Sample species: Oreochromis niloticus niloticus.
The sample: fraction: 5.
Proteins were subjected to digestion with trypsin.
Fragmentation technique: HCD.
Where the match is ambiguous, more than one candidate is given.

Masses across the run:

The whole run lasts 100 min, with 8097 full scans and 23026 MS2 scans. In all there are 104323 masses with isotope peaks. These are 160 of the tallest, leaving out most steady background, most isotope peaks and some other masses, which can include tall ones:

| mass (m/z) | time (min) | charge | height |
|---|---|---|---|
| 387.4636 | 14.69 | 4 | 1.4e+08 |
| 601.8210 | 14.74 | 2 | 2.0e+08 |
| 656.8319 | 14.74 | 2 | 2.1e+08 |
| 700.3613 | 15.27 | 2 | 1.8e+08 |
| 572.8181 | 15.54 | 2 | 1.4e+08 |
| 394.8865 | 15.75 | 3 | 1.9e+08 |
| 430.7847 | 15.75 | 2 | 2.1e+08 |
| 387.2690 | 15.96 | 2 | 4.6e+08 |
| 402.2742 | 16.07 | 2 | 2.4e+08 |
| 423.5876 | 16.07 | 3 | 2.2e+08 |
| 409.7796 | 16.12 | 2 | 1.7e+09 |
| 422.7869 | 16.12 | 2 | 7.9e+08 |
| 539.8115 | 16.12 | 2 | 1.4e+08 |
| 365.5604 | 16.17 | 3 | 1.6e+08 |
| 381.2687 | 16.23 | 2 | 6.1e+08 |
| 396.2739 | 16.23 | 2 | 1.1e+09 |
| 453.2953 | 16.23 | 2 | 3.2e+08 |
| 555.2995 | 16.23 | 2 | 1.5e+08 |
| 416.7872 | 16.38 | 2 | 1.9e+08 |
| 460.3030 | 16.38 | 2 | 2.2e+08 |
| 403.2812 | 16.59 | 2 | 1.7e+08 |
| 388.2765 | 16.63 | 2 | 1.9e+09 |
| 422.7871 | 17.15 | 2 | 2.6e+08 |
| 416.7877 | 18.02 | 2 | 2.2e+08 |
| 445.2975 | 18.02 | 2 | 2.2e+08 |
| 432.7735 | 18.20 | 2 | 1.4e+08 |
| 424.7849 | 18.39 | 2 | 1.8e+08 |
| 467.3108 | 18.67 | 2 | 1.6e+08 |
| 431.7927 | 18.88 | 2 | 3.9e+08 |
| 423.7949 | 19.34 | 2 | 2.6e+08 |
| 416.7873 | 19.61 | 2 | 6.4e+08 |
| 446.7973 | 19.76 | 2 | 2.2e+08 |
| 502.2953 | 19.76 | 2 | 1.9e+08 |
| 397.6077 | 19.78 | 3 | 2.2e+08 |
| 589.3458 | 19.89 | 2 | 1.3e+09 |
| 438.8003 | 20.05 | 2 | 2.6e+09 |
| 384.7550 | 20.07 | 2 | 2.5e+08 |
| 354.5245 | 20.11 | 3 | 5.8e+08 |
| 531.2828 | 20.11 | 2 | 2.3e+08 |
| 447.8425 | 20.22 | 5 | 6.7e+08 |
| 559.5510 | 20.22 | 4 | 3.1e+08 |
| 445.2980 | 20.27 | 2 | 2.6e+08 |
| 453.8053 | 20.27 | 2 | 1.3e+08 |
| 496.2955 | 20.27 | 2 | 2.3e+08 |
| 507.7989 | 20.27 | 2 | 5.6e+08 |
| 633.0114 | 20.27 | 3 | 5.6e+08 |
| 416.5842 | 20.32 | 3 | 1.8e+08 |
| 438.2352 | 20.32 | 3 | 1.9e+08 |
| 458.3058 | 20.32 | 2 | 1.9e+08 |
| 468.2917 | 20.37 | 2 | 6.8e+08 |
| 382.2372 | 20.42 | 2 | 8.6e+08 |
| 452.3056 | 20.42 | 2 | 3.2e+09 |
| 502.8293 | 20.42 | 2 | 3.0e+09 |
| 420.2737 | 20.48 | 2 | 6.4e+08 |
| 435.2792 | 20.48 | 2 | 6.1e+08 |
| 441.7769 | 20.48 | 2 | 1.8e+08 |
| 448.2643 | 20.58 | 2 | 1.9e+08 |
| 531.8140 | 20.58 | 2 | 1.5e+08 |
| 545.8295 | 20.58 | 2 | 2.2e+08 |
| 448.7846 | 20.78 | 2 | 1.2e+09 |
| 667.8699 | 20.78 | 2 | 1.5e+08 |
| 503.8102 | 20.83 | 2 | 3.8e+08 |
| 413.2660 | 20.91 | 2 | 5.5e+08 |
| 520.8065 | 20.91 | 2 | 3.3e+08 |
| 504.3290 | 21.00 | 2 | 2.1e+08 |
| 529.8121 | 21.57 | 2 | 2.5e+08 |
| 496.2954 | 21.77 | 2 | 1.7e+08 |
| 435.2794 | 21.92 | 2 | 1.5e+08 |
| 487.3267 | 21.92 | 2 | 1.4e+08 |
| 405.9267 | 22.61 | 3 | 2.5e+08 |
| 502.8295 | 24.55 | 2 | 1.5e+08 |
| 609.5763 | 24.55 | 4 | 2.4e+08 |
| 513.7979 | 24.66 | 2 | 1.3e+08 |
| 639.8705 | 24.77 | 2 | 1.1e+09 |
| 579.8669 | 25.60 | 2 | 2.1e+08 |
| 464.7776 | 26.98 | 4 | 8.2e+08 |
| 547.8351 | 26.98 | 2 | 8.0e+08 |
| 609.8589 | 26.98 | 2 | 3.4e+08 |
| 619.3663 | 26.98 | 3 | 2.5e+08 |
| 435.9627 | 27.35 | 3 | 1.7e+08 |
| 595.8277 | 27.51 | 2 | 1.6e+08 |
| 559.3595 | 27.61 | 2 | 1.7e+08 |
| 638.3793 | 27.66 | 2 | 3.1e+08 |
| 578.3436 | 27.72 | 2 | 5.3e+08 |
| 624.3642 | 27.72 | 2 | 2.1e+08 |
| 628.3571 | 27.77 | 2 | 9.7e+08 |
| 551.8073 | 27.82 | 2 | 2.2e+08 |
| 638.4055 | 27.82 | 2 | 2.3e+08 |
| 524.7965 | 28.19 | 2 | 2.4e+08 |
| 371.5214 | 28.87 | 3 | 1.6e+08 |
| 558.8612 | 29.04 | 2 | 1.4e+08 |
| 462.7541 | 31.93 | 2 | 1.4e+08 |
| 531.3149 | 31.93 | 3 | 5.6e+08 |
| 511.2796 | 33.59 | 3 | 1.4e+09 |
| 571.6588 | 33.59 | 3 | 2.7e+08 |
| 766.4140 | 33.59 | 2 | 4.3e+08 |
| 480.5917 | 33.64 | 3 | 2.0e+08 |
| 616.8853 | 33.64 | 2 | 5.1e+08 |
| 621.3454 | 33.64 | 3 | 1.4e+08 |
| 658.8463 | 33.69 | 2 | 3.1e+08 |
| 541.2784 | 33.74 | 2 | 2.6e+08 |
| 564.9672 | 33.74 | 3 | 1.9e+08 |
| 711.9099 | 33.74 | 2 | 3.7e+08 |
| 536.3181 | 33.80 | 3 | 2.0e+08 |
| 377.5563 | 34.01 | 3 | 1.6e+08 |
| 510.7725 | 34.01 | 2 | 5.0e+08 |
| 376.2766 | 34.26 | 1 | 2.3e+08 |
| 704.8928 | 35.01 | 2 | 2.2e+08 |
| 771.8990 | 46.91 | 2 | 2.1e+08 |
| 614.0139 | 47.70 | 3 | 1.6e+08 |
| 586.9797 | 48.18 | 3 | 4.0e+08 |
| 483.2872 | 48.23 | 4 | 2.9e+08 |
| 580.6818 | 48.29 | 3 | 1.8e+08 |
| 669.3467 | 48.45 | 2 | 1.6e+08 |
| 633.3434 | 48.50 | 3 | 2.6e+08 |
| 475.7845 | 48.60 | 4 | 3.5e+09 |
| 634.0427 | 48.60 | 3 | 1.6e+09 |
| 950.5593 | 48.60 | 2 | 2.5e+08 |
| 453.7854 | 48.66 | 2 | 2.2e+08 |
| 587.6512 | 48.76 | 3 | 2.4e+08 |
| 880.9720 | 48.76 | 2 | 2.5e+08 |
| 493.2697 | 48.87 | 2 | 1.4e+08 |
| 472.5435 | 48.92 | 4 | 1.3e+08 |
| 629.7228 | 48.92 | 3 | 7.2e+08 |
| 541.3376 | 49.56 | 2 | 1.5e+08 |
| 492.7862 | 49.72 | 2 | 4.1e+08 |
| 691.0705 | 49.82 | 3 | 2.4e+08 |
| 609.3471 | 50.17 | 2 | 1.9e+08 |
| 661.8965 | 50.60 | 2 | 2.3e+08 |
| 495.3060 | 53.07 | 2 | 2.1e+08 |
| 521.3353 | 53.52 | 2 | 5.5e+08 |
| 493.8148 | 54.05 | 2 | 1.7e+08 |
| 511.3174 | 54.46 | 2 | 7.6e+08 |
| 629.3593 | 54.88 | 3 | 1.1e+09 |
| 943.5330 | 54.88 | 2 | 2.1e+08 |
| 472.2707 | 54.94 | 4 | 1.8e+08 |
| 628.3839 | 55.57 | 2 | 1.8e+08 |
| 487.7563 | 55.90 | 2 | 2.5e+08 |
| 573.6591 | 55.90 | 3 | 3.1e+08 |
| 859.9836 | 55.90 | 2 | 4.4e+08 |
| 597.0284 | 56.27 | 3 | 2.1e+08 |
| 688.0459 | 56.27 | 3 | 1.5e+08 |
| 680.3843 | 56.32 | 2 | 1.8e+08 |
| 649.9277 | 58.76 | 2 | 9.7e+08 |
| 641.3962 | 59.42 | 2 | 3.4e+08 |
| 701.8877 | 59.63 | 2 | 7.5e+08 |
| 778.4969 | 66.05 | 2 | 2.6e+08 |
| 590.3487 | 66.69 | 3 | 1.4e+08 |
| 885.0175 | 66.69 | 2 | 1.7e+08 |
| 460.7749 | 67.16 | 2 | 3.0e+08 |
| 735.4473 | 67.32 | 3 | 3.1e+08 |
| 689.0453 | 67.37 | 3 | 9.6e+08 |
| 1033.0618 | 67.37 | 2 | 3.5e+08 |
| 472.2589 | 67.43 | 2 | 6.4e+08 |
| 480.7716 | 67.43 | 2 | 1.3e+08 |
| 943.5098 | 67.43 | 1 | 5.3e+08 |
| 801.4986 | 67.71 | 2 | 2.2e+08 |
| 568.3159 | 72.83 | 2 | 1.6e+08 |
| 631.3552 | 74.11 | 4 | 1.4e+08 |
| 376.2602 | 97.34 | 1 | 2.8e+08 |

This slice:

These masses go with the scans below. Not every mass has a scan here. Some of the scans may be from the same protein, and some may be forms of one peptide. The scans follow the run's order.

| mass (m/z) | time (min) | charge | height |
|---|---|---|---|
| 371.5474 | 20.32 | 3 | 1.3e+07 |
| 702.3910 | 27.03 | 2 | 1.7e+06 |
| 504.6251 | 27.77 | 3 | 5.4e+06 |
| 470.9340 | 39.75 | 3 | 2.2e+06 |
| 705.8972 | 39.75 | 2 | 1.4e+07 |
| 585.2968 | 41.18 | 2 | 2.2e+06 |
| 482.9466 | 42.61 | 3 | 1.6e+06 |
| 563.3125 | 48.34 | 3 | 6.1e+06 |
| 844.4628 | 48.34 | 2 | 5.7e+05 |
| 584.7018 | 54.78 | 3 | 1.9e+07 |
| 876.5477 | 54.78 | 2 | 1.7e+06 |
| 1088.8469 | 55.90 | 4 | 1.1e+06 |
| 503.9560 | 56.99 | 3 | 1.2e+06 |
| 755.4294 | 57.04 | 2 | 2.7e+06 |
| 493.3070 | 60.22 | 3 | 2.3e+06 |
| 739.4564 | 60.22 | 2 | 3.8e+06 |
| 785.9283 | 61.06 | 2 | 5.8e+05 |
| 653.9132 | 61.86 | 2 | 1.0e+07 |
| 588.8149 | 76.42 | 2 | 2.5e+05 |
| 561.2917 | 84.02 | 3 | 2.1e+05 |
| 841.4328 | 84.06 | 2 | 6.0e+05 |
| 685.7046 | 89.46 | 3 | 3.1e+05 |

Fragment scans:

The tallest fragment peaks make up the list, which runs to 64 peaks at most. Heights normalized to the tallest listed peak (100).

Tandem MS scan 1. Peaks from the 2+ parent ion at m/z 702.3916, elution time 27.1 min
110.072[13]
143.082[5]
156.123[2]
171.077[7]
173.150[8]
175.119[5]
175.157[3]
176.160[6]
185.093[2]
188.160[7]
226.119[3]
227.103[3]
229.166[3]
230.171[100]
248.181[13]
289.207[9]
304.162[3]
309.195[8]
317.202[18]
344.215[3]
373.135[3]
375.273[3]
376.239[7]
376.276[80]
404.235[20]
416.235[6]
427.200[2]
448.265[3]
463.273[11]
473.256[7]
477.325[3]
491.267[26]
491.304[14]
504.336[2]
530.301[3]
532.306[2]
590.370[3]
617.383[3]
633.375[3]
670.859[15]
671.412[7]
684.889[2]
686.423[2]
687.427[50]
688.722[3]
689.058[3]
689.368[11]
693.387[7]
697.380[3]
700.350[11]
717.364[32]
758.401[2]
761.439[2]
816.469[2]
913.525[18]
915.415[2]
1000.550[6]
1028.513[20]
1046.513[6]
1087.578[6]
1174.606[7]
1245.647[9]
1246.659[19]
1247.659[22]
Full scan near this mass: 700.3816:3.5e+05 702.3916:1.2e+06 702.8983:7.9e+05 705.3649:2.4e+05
Likeliest peptide: [+229.1629]-SSSPEPVDK[+229.1629]
Conf.: 99%
Assignments:
185.093  int(SP)
227.103  int(PE)
230.171  whole tag
289.207  a1
317.202  b1
344.215  y4^2
376.239  a2
376.276  y1
404.235  b2
448.265  y6-H2O^2
463.273  a3
473.256  b3-H2O
491.267  b3
491.304  y2
590.370  y3
687.427  y4
689.368  a5
693.387  prec-H2O^2
717.364  b5
816.469  y5
913.525  y6
1000.550  y7
1028.513  b8
1087.578  y8

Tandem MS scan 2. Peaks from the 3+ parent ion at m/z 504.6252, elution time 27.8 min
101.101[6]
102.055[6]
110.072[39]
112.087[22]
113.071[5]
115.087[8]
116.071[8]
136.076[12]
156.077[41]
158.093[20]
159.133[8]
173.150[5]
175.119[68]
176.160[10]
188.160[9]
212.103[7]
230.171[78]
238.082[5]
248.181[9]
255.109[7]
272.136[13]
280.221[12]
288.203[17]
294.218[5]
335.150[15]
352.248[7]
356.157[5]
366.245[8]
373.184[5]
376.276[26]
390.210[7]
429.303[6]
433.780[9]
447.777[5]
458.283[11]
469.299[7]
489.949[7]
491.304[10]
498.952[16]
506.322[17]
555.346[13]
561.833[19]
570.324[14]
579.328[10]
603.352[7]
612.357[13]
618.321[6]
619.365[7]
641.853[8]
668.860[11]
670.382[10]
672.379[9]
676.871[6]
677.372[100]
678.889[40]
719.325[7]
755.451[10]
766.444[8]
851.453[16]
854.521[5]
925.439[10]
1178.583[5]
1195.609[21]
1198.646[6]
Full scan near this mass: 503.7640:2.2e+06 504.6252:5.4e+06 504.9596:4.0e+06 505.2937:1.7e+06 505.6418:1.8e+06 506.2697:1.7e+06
Likeliest peptide: [+229.1629]-K[+229.1629]GSYDITNR
Conf.: 99%
Assignments:
112.087  R-NH3 immonium
136.076  Y immonium
158.093  y1-NH3
175.119  y1
230.171  whole tag
272.136  y2-NH3
294.218  b1^2
366.245  b3^2
373.184  y3-NH3
390.210  y3
447.777  b4^2
498.952  prec-NH3^3
561.833  b6^2
603.352  b7-H2O^2
612.357  b7^2
618.321  y5
925.439  y8

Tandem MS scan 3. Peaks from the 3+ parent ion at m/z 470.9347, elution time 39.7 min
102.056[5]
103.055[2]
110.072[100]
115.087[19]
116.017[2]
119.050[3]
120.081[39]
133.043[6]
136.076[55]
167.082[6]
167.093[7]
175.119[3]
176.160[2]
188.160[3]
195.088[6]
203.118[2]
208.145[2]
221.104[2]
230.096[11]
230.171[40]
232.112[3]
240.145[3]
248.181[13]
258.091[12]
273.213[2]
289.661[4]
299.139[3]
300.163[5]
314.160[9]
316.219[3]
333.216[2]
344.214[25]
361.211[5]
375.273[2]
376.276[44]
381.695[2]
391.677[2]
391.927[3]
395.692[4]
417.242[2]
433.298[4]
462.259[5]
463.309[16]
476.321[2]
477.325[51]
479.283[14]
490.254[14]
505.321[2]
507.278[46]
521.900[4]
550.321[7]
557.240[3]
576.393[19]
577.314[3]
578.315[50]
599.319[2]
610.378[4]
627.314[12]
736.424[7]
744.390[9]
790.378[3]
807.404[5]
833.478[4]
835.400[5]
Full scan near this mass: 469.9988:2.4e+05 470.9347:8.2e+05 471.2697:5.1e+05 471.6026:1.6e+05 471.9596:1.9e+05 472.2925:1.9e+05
Likeliest peptide: [+229.1629]-NYAPC[+57.0215]VTK[+229.1629]
Conf.: 99%
Assignments:
133.043  C(cam) immonium
136.076  Y immonium
230.096  int(PC[+57.0215]-CO)
230.171  whole tag
258.091  int(PC[+57.0215])
316.219  a1
344.214  b1
376.276  y1
417.242  y5^2
477.325  y2
479.283  a2
490.254  b2-NH3
507.278  b2
550.321  a3
576.393  y3
578.315  b3
736.424  y4
807.404  a5
833.478  y5
835.400  b5

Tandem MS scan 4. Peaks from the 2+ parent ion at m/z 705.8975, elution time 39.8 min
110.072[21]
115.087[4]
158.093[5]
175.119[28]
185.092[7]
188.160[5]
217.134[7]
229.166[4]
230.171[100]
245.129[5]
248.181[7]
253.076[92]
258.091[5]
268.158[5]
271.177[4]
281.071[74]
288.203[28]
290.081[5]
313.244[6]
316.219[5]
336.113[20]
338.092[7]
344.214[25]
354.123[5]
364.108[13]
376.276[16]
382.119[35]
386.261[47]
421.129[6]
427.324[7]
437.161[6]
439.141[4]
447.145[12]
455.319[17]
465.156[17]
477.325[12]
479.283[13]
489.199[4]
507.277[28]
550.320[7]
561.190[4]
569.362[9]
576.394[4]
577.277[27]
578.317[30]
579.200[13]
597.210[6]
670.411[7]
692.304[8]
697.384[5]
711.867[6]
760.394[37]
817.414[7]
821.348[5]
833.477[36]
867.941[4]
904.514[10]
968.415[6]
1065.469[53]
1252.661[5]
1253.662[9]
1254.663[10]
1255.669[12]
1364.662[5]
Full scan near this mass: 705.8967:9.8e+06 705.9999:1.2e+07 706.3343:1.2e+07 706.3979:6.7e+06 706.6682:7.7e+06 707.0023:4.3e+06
The same neutral mass as scan 3, in a different charge state and at about the same time. The peaks in common include scan 3's b1, b2, b3, y1, y2, y3 and y5.
Likeliest peptide: [+229.1629]-NYAPC[+57.0215]VTK[+229.1629]
Conf.: 99%
Assignments:
230.171  whole tag
316.219  a1
344.214  b1
376.276  y1
477.325  y2
479.283  a2
507.277  b2
550.320  a3
576.394  y3
578.317  b3
697.384  prec-NH3^2
833.477  y5
904.514  y6

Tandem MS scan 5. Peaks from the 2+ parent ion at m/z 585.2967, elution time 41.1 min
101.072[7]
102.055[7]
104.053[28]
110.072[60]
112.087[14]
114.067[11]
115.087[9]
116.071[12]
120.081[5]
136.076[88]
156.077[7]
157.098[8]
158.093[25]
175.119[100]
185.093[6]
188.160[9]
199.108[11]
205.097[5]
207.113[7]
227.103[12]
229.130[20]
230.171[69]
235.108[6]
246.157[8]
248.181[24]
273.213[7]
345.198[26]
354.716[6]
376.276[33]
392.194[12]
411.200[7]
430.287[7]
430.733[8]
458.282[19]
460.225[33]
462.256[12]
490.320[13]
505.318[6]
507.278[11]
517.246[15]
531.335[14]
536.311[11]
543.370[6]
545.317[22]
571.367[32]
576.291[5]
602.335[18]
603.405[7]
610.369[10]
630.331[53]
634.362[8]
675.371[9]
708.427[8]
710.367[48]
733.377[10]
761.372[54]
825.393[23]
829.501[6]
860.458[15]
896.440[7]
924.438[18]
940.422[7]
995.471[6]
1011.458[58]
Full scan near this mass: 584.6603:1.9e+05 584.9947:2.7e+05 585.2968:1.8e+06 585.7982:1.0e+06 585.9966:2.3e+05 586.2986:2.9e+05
Likeliest peptide: [+229.1629]-DDGLMYAR
Conf.: 99%
Assignments:
104.053  M immonium
112.087  R-NH3 immonium
136.076  Y immonium
158.093  y1-NH3
175.119  y1
207.113  int(YA-CO)
229.130  y2-NH3
230.171  whole tag
235.108  int(YA)
246.157  y2
345.198  b1
392.194  y3-NH3
460.225  b2
517.246  b3
576.291  prec-H2O^2
602.335  a4
630.331  b4
710.367  y6
733.377  a5
761.372  b5
825.393  y7
896.440  a6
924.438  b6
995.471  b7

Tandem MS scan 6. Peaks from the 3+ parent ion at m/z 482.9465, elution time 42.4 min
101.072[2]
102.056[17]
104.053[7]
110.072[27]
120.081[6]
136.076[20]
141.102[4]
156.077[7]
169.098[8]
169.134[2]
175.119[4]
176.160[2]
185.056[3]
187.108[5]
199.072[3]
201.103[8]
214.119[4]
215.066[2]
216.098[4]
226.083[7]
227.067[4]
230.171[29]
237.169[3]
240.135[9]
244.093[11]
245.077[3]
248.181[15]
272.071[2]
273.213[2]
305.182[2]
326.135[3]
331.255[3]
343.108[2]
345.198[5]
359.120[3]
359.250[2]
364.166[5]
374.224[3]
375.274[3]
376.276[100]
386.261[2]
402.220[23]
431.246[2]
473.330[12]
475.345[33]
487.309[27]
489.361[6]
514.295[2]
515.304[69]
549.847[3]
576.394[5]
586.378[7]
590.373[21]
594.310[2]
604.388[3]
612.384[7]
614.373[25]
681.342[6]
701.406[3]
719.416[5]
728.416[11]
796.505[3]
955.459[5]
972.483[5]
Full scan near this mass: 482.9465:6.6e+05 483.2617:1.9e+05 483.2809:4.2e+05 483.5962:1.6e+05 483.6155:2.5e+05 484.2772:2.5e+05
Likeliest peptide: [+229.1629]-IQQEEDVK[+229.1629]
Conf.: 70%
Assignments:
101.072  Q immonium
102.056  E immonium
230.171  whole tag
359.250  y1-NH3
376.276  y1
475.345  y2
590.373  y3
701.406  y4-H2O
719.416  y4
728.416  b4
955.459  b6-NH3
972.483  b6

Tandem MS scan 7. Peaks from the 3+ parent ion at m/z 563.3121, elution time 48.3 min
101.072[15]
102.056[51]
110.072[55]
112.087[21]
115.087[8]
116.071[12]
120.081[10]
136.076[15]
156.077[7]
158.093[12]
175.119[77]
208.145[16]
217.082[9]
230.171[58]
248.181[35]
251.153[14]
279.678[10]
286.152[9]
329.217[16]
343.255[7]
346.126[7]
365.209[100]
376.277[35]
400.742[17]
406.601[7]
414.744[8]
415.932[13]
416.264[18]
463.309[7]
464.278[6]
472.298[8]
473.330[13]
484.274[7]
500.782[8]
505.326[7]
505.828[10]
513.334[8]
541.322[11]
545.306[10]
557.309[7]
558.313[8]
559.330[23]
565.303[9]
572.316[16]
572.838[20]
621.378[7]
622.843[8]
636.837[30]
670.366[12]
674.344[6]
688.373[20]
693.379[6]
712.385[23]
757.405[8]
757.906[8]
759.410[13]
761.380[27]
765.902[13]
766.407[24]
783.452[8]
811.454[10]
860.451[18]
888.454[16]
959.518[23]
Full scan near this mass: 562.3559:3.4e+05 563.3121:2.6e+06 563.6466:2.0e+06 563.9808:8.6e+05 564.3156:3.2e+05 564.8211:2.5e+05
Likeliest peptide: [+229.1629]-DRLDVVSEELQR
Conf.: 99%
Assignments:
101.072  Q immonium
102.056  E immonium
112.087  R-NH3 immonium
158.093  y1-NH3
175.119  y1
230.171  whole tag
251.153  b2^2
286.152  y2-NH3
346.126  int(SEE)
365.209  b4^2
414.744  b5^2
416.264  y3
464.278  b6^2
484.274  b2-NH3
545.306  y4
557.309  prec-H2O^3
572.316  b8^2
636.837  b9^2
674.344  y5
693.379  b10^2
712.385  b4-NH3
757.405  b11^2
757.906  b11^2 13C
761.380  y6
811.454  b5-NH3
860.451  y7
959.518  y8

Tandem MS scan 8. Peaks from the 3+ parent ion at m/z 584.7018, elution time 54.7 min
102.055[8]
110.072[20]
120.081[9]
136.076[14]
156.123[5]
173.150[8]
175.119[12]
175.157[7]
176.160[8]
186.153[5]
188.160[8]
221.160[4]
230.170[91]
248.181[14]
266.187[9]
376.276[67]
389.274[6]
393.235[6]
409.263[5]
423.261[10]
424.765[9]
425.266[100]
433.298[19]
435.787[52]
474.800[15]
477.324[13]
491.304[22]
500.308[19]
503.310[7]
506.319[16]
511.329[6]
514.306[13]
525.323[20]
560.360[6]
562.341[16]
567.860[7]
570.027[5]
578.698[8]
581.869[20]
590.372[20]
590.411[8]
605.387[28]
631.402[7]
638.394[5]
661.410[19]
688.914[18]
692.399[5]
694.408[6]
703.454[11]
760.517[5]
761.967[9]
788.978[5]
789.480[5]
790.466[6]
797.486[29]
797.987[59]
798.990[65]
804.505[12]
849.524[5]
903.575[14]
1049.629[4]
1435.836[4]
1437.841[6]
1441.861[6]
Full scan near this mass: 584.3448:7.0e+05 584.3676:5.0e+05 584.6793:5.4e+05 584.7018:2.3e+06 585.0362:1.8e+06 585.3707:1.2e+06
Likeliest peptide: [+229.1629]-FK[+229.1629]DVTLVDK[+229.1629]
Conf.: 99%
Assignments:
120.081  F immonium
230.170  whole tag
376.276  y1
425.266  b3^2
474.800  b4^2
491.304  y2
525.323  b5^2
578.698  prec-H2O^3
581.869  b6^2
590.372  y3
631.402  b7^2
688.914  b8^2
703.454  y4
804.505  y5
849.524  b3
903.575  y6

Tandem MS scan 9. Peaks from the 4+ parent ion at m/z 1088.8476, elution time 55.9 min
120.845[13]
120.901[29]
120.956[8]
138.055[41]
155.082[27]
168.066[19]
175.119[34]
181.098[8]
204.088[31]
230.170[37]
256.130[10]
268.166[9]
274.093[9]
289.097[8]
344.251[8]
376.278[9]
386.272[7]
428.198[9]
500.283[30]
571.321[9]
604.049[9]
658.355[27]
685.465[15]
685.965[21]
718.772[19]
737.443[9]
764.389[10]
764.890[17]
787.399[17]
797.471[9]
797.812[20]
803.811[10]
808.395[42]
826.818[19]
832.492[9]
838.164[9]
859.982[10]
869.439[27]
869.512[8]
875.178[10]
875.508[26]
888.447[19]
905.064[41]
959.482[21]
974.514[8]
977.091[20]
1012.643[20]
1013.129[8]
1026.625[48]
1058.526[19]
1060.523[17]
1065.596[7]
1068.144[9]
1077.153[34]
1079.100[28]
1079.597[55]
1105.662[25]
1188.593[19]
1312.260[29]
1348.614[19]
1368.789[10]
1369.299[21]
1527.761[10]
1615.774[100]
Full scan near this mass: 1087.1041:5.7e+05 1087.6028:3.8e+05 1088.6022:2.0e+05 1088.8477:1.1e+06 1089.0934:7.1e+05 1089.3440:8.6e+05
Likeliest peptide: [+229.1629]-TK[+229.1629]PGGIK[+229.1629]PGAVN[+0.9840]SGVTGPTSQIPGLC[+57.0215]QTATESAPVER as its M+1 isotope
Conf.: 90%
Assignments:
155.082  int(PG)
175.119  y1
230.170  whole tag
256.130  int(TGP)
268.166  int(IPG)
289.097  int(C[+57.0215]Q)
428.198  int(PGLC[+57.0215])
500.283  y4
571.321  y5
658.355  y6
685.465  b7^2
685.965  b7^2 13C
737.443  b17^3
787.399  y7
808.395  y15^2
832.492  b20^3
875.178  b21^3
875.508  b21^3 13C
888.447  y8
905.064  b12^2
959.482  y9
977.091  b14^2
1012.643  b6
1026.625  b15^2
1060.523  y10
1068.144  b16-H2O^2
1077.153  b16^2
1105.662  b17^2
1188.593  y11
1312.260  b21^2
1348.614  y12
1368.789  b22^2
1369.299  b22^2 13C
1615.774  y15

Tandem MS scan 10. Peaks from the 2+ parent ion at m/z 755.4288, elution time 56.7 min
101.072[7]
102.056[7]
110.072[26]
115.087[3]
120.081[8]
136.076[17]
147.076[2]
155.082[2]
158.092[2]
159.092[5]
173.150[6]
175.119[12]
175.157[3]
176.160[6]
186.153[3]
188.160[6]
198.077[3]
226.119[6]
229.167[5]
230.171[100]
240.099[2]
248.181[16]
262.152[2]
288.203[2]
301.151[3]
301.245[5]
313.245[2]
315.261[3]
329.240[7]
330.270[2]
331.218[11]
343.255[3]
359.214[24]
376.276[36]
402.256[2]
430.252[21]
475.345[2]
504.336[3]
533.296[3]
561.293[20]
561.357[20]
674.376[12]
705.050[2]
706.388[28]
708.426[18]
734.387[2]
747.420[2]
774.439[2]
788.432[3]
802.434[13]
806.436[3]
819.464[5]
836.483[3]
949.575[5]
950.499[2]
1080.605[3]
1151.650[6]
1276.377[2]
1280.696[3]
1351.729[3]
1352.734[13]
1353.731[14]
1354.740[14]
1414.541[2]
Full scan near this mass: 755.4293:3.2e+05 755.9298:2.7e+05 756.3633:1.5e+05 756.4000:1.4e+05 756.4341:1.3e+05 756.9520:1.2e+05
Likeliest peptide: [+229.1629]-EAMLQFGQK[+229.1629]
Conf.: 99%
Assignments:
101.072  Q immonium
102.056  E immonium
120.081  F immonium
230.171  whole tag
331.218  a1
359.214  b1
376.276  y1
402.256  a2
430.252  b2
504.336  y2
533.296  a3
561.293  b3
561.357  y3
674.376  b4
708.426  y4
774.439  a5
802.434  b5
819.464  y5-NH3
836.483  y5
949.575  y6
1080.605  y7
1151.650  y8

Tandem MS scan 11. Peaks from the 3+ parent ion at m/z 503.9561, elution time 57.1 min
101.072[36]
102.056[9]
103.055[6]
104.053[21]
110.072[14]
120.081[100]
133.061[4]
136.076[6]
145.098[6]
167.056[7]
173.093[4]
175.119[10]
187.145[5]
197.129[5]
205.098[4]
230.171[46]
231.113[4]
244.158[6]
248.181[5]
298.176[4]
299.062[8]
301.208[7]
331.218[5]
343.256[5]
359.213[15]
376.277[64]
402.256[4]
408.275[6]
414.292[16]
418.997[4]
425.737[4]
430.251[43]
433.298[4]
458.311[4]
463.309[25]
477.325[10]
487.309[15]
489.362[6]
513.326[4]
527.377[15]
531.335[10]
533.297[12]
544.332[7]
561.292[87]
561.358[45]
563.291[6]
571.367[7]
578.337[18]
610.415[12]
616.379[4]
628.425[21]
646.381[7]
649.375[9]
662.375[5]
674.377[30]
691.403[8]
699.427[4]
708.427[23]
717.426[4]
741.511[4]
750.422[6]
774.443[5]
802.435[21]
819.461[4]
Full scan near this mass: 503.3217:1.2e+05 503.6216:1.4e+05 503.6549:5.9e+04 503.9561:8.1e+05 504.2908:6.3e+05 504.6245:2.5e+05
The same neutral mass as scan 10, in a different charge state and at about the same time. Shared peaks include that scan's b1, b2, b3, b4, b5, y1, y3 and y4.
Likeliest peptide: [+229.1629]-EAMLQFGQK[+229.1629]
Conf.: 99%
Assignments:
101.072  Q immonium
102.056  E immonium
104.053  M immonium
120.081  F immonium
205.098  int(FG)
230.171  whole tag
244.158  y2-NH3^2
331.218  a1
359.213  b1
376.277  y1
402.256  a2
430.251  b2
487.309  y2-NH3
533.297  a3
544.332  y3-NH3
561.292  b3
561.358  y3
646.381  a4
674.377  b4
691.403  y4-NH3
708.427  y4
774.443  a5
802.435  b5
819.461  y5-NH3

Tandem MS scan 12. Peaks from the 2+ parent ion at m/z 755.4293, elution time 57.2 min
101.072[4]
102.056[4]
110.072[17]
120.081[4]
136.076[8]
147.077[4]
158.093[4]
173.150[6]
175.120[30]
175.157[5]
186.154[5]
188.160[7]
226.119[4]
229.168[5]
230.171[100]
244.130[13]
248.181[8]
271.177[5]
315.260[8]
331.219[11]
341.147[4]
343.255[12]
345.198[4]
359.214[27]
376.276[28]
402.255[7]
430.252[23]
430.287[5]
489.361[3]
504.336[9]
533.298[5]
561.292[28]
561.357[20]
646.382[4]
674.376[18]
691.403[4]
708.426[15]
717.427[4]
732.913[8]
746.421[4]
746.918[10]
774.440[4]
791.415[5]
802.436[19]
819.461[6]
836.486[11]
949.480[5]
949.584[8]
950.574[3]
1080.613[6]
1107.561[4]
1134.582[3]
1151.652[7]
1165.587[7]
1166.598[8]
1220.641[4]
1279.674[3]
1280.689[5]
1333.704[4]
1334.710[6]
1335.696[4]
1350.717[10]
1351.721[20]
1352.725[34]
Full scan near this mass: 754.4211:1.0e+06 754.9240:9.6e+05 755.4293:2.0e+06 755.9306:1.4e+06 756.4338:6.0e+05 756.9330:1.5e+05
Same precursor as scan 10 and at about the same time. Recurring here: scan 10's b5, y1, y2, y3, y4, y5, y7 and y8.
Likeliest peptide: [+229.1629]-EAMLQFGQK[+229.1629]
Conf.: 99%
Assignments:
101.072  Q immonium
102.056  E immonium
120.081  F immonium
230.171  whole tag
331.219  a1
359.214  b1
376.276  y1
402.255  a2
430.252  b2
504.336  y2
533.298  a3
561.292  b3
561.357  y3
646.382  a4
674.376  b4
691.403  y4-NH3
708.426  y4
746.421  prec-H2O^2
746.918  prec-NH3^2
774.440  a5
802.436  b5
819.461  y5-NH3
836.486  y5
1080.613  y7
1134.582  b8
1151.652  y8

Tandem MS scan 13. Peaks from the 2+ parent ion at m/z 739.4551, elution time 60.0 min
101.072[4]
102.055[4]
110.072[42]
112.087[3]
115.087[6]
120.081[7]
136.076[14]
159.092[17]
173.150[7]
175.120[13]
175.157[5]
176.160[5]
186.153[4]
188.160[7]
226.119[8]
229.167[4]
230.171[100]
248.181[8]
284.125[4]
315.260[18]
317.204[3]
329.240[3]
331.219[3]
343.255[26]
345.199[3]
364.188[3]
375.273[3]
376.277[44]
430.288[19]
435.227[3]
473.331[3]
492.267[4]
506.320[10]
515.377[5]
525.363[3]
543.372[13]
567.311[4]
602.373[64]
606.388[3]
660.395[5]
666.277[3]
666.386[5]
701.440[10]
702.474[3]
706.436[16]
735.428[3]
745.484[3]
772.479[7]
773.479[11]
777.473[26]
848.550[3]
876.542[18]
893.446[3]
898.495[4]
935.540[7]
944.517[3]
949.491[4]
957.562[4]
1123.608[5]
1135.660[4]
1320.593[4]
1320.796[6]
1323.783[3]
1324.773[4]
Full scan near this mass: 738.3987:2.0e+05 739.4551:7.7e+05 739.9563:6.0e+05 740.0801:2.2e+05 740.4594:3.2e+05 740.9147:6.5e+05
Likeliest peptide: [+229.1629]-ISIYAVPEK[+229.1629]
Conf.: 99%
Assignments:
102.055  E immonium
136.076  Y immonium
230.171  whole tag
315.260  a1
343.255  b1
364.188  int(SIY)
376.277  y1
430.288  b2
435.227  int(SIYA)
515.377  a3
525.363  b3-H2O
543.372  b3
602.373  y3
701.440  y4
706.436  b4
772.479  y5
777.473  b5
848.550  a6
876.542  b6
935.540  y6
1135.660  y8

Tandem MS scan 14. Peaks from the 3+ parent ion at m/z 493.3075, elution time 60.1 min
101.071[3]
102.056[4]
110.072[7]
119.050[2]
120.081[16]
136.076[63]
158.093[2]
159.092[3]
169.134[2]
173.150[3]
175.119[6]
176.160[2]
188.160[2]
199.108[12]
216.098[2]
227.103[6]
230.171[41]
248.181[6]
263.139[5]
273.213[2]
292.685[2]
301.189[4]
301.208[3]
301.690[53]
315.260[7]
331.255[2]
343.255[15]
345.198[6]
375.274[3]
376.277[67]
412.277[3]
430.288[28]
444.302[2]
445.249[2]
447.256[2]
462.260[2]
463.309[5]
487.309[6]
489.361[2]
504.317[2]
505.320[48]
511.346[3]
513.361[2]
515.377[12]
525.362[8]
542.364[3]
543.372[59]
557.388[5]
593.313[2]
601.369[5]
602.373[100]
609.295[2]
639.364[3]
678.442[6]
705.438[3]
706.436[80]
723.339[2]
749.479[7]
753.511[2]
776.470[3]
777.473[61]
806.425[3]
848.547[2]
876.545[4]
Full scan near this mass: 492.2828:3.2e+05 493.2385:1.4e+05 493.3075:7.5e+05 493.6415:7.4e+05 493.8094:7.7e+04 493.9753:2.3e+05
The same neutral mass as scan 13, at another charge and at about the same time. The peaks in common include that scan's b1, b2, b3, b4, b5, b6, y1 and y3.
Likeliest peptide: [+229.1629]-ISIYAVPEK[+229.1629]
Conf.: 99%
Assignments:
102.056  E immonium
136.076  Y immonium
199.108  int(PE-CO)
227.103  int(PE)
230.171  whole tag
292.685  y3-H2O^2
301.690  y3^2
315.260  a1
343.255  b1
376.277  y1
412.277  b2-H2O
430.288  b2
487.309  y2-H2O
505.320  y2
515.377  a3
525.362  b3-H2O
543.372  b3
602.373  y3
678.442  a4
706.436  b4
749.479  a5
777.473  b5
848.547  a6
876.545  b6

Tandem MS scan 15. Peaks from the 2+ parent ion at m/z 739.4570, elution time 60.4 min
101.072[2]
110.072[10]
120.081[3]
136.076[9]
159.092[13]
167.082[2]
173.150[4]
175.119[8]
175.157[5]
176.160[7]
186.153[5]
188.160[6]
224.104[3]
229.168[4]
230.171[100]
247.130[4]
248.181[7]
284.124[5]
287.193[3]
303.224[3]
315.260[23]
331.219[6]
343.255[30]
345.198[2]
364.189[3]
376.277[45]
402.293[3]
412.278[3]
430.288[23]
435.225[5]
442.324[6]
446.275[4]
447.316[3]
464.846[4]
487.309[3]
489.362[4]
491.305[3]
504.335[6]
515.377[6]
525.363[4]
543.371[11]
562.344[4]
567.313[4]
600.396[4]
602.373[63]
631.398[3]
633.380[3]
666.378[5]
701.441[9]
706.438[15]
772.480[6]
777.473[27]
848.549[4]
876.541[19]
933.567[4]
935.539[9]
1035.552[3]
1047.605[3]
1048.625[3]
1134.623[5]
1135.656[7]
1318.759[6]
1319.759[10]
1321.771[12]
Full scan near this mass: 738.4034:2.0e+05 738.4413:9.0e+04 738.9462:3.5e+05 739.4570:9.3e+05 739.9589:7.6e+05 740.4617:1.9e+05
Same neutral mass as scan 14, in a different charge state and at about the same time. The peaks in common include scan 14's b1, b2, b3, b4, b5, b6, y1 and y3.
Likeliest peptide: [+229.1629]-ISIYAVPEK[+229.1629]
Conf.: 99%
Assignments:
136.076  Y immonium
230.171  whole tag
315.260  a1
343.255  b1
364.189  int(SIY)
376.277  y1
402.293  a2
412.278  b2-H2O
430.288  b2
435.225  int(SIYA)
487.309  y2-H2O
515.377  a3
525.363  b3-H2O
543.371  b3
602.373  y3
701.441  y4
706.438  b4
772.480  y5
777.473  b5
848.549  a6
876.541  b6
935.539  y6
1048.625  y7
1135.656  y8

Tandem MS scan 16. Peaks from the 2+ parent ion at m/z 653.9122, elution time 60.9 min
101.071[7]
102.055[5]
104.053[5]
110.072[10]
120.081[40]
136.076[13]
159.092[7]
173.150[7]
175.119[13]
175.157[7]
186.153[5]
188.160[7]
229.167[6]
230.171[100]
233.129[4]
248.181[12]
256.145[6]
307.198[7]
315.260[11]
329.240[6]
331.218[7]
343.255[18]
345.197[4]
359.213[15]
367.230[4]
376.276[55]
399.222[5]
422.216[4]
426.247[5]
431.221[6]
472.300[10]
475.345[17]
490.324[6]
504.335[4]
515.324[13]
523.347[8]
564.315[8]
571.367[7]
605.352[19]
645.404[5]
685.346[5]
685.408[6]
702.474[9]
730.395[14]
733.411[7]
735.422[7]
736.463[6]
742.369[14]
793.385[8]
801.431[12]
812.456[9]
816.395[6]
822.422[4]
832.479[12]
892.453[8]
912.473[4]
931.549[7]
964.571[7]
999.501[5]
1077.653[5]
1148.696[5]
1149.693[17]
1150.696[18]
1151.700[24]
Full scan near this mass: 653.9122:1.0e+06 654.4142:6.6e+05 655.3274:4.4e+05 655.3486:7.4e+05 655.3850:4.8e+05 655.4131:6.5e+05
Likeliest peptide: [+229.1629]-ELVNFVK[+229.1629]
Conf.: 98%
Assignments:
102.055  E immonium
120.081  F immonium
230.171  whole tag
331.218  a1
359.213  b1
376.276  y1
472.300  b2
475.345  y2
571.367  b3
645.404  prec-NH3^2
685.408  b4
736.463  y4
832.479  b5
931.549  b6

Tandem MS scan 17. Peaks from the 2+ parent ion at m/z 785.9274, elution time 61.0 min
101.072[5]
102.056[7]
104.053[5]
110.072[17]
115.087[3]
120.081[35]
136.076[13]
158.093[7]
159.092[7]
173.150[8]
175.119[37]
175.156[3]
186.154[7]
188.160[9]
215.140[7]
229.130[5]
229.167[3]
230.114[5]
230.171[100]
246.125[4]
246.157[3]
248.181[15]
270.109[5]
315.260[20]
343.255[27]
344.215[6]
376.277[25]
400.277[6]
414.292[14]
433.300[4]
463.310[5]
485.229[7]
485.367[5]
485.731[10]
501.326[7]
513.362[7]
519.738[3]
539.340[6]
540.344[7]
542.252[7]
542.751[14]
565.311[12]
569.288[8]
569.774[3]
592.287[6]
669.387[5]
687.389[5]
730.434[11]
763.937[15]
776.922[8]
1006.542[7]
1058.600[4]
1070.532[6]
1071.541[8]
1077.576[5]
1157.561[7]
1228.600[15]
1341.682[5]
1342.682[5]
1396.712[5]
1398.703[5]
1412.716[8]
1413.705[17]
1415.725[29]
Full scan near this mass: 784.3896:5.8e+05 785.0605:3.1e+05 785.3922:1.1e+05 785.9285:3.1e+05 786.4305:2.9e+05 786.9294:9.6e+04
Likeliest peptide: [+229.1629]-LASTQFEATFAR
Conf.: 99%
Assignments:
101.072  Q immonium
102.056  E immonium
120.081  F immonium
158.093  y1-NH3
175.119  y1
229.130  y2-NH3
230.171  whole tag
246.157  y2
315.260  a1
343.255  b1
414.292  b2
501.326  b3
565.311  y5
730.434  b5
776.922  prec-H2O^2
1006.542  b7
1070.532  y9
1071.541  y9 13C
1077.576  b8
1157.561  y10
1228.600  y11

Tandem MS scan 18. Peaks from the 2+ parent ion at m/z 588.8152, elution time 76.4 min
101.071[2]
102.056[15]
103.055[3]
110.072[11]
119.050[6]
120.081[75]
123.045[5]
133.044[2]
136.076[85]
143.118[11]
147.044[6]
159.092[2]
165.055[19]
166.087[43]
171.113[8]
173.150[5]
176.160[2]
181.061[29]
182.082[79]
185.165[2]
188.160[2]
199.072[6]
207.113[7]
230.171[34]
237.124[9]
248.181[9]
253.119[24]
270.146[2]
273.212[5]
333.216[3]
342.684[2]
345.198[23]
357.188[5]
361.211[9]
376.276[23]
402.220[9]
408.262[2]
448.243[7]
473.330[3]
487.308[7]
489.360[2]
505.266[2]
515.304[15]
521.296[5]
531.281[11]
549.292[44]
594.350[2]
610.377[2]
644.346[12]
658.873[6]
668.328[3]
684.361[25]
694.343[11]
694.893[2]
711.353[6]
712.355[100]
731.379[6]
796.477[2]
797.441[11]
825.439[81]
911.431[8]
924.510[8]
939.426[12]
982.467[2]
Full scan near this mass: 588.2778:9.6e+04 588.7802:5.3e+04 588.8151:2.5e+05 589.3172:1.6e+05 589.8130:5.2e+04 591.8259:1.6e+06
Likeliest peptide: [+229.1629]-MSTYLVAY
Conf.: 99%
Assignments:
136.076  Y immonium
143.118  int(VA-CO)
171.113  int(VA)
182.082  y1
230.171  whole tag
253.119  y2
333.216  a1
361.211  b1
448.243  b2
521.296  a3
531.281  b3-H2O
549.292  b3
684.361  a4
694.343  b4-H2O
712.355  b4
797.441  a5
825.439  b5
924.510  b6

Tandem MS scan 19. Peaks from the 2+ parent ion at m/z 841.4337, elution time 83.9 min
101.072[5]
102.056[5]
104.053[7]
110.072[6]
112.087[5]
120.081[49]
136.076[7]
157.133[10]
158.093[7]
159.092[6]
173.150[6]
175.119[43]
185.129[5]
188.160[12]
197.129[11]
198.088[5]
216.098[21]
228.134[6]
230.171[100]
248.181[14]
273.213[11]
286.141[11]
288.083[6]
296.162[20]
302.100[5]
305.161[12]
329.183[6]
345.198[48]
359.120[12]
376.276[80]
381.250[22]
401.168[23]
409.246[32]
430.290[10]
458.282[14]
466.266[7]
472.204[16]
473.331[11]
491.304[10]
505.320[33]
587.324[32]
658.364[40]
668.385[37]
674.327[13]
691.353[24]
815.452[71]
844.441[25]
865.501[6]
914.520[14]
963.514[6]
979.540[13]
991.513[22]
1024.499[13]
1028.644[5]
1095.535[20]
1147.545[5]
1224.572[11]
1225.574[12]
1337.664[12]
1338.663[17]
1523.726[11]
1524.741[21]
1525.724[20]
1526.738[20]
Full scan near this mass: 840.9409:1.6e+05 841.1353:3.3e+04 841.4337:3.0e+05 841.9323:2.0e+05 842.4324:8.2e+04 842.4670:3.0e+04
Likeliest peptide: [+229.1629]-DLEAWFPGSGAFR
Conf.: 99%
Assignments:
102.056  E immonium
112.087  R-NH3 immonium
120.081  F immonium
158.093  y1-NH3
159.092  W immonium
175.119  y1
198.088  int(SGA-H2O)
216.098  int(SGA)
230.171  whole tag
305.161  y2-NH3
345.198  b1
430.290  a2
458.282  b2
587.324  b3
658.364  b4
674.327  y7-NH3
691.353  y7
844.441  b5
963.514  a6
991.513  b6
1024.499  y9
1095.535  y10
1224.572  y11
1225.574  y11 13C
1337.664  y12
1338.663  y12 13C

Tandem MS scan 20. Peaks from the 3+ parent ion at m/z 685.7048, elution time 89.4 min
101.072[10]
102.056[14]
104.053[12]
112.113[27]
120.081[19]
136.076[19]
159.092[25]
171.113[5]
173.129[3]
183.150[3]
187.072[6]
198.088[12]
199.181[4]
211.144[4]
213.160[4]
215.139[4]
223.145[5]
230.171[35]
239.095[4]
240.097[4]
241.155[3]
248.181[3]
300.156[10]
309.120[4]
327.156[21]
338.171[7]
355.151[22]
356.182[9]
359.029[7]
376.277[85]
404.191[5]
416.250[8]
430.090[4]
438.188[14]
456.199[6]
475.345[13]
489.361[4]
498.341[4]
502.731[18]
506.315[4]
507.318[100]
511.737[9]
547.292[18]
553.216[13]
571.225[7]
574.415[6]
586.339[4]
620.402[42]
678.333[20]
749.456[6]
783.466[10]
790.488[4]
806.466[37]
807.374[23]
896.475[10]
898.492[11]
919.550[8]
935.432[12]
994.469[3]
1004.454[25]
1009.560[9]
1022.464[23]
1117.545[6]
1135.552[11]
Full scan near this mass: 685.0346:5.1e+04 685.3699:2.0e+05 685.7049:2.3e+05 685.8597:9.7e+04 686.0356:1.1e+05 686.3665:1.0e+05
Likeliest peptide: [+229.1629]-WMMEQSLIGEIMK[+229.1629] as its M+1 isotope
Conf.: 99%
Assignments:
101.072  Q immonium
102.056  E immonium
104.053  M immonium
159.092  W immonium
171.113  int(IG)
187.072  int(GE)
230.171  whole tag
300.156  int(IGE)
376.277  y1
416.250  b1
507.318  y2
547.292  b2
620.402  y3
678.333  b3
806.466  y5
807.374  b4
919.550  y6
935.432  b5
994.469  a6
1004.454  b6-H2O
1022.464  b6
1117.545  b7-H2O
1135.552  b7

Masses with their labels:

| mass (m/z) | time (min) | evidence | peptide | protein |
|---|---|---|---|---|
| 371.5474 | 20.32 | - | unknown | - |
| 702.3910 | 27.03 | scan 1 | [+229.1629]-SSSPEPVDK[+229.1629] | rpz4 |
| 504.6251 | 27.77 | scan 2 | [+229.1629]-K[+229.1629]GSYDITNR | NCEH1 |
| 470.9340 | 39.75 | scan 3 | [+229.1629]-NYAPC[+57.0215]VTK[+229.1629] | ERAP1 |
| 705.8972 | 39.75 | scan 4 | [+229.1629]-NYAPC[+57.0215]VTK[+229.1629] | ERAP1 |
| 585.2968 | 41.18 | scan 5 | [+229.1629]-DDGLMYAR | NCEH1 |
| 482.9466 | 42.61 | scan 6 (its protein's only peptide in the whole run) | [+229.1629]-IQQEEDVK[+229.1629] (uncertain) | RB1CC1, if the peptide is right (rests on one peptide) |
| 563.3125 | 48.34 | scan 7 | [+229.1629]-DRLDVVSEELQR | rpz4 |
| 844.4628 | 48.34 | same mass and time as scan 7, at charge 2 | [+229.1629]-DRLDVVSEELQR | rpz4 |
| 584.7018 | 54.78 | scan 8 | [+229.1629]-FK[+229.1629]DVTLVDK[+229.1629] | SARS1 |
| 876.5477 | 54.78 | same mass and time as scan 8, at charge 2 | [+229.1629]-FK[+229.1629]DVTLVDK[+229.1629] | SARS1 |
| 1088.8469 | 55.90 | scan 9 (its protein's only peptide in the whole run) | [+229.1629]-TK[+229.1629]PGGIK[+229.1629]PGAVN[+0.9840]SGVTGPTSQIPGLC[+57.0215]QTATESAPVER as its M+1 isotope | lg23h7orf57 (rests on one peptide) |
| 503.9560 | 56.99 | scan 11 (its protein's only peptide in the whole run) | [+229.1629]-EAMLQFGQK[+229.1629] | dhrs13b.2 (rests on one peptide) |
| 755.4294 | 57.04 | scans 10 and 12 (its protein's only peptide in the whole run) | [+229.1629]-EAMLQFGQK[+229.1629] | dhrs13b.2 (rests on one peptide) |
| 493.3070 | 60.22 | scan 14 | [+229.1629]-ISIYAVPEK[+229.1629] | ERAP1 |
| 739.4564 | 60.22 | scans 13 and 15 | [+229.1629]-ISIYAVPEK[+229.1629] | ERAP1 |
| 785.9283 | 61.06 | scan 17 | [+229.1629]-LASTQFEATFAR | ERAP1 |
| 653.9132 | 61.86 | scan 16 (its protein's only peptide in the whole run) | [+229.1629]-ELVNFVK[+229.1629] | PPP4R3B (rests on one peptide) |
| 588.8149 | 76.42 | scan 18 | [+229.1629]-MSTYLVAY | ERAP1 |
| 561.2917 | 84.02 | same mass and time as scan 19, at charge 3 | [+229.1629]-DLEAWFPGSGAFR | SARS1 |
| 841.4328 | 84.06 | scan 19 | [+229.1629]-DLEAWFPGSGAFR | SARS1 |
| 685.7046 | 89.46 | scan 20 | [+229.1629]-WMMEQSLIGEIMK[+229.1629] as its M+1 isotope | ERAP1 |

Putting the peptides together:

- Scans 1 and 7: 2 peptides of Rapunzel 4 (rpz4, A0A669DWT8). These scans cover residues 141-152 and 385-393 of its 460 residues.
- Scans 2 and 5: 2 peptides of Neutral cholesterol ester hydrolase 1 (NCEH1, A0A669BFE5). These scans cover residues 134-142 and 363-370 of its 419 residues.
- Scans 3, 4, 13, 14, 15, 17, 18 and 20: 5 peptides of Aminopeptidase (ERAP1, I3KJU1). These scans cover residues 166-177, 231-238, 256-264, 740-747 and 817-829 of its 947 residues.
- Scans 8 and 19: 2 peptides of Serine--tRNA ligase, cytoplasmic (SARS1, A0A669E4C0). These scans cover residues 27-35 and 378-390 of its 536 residues.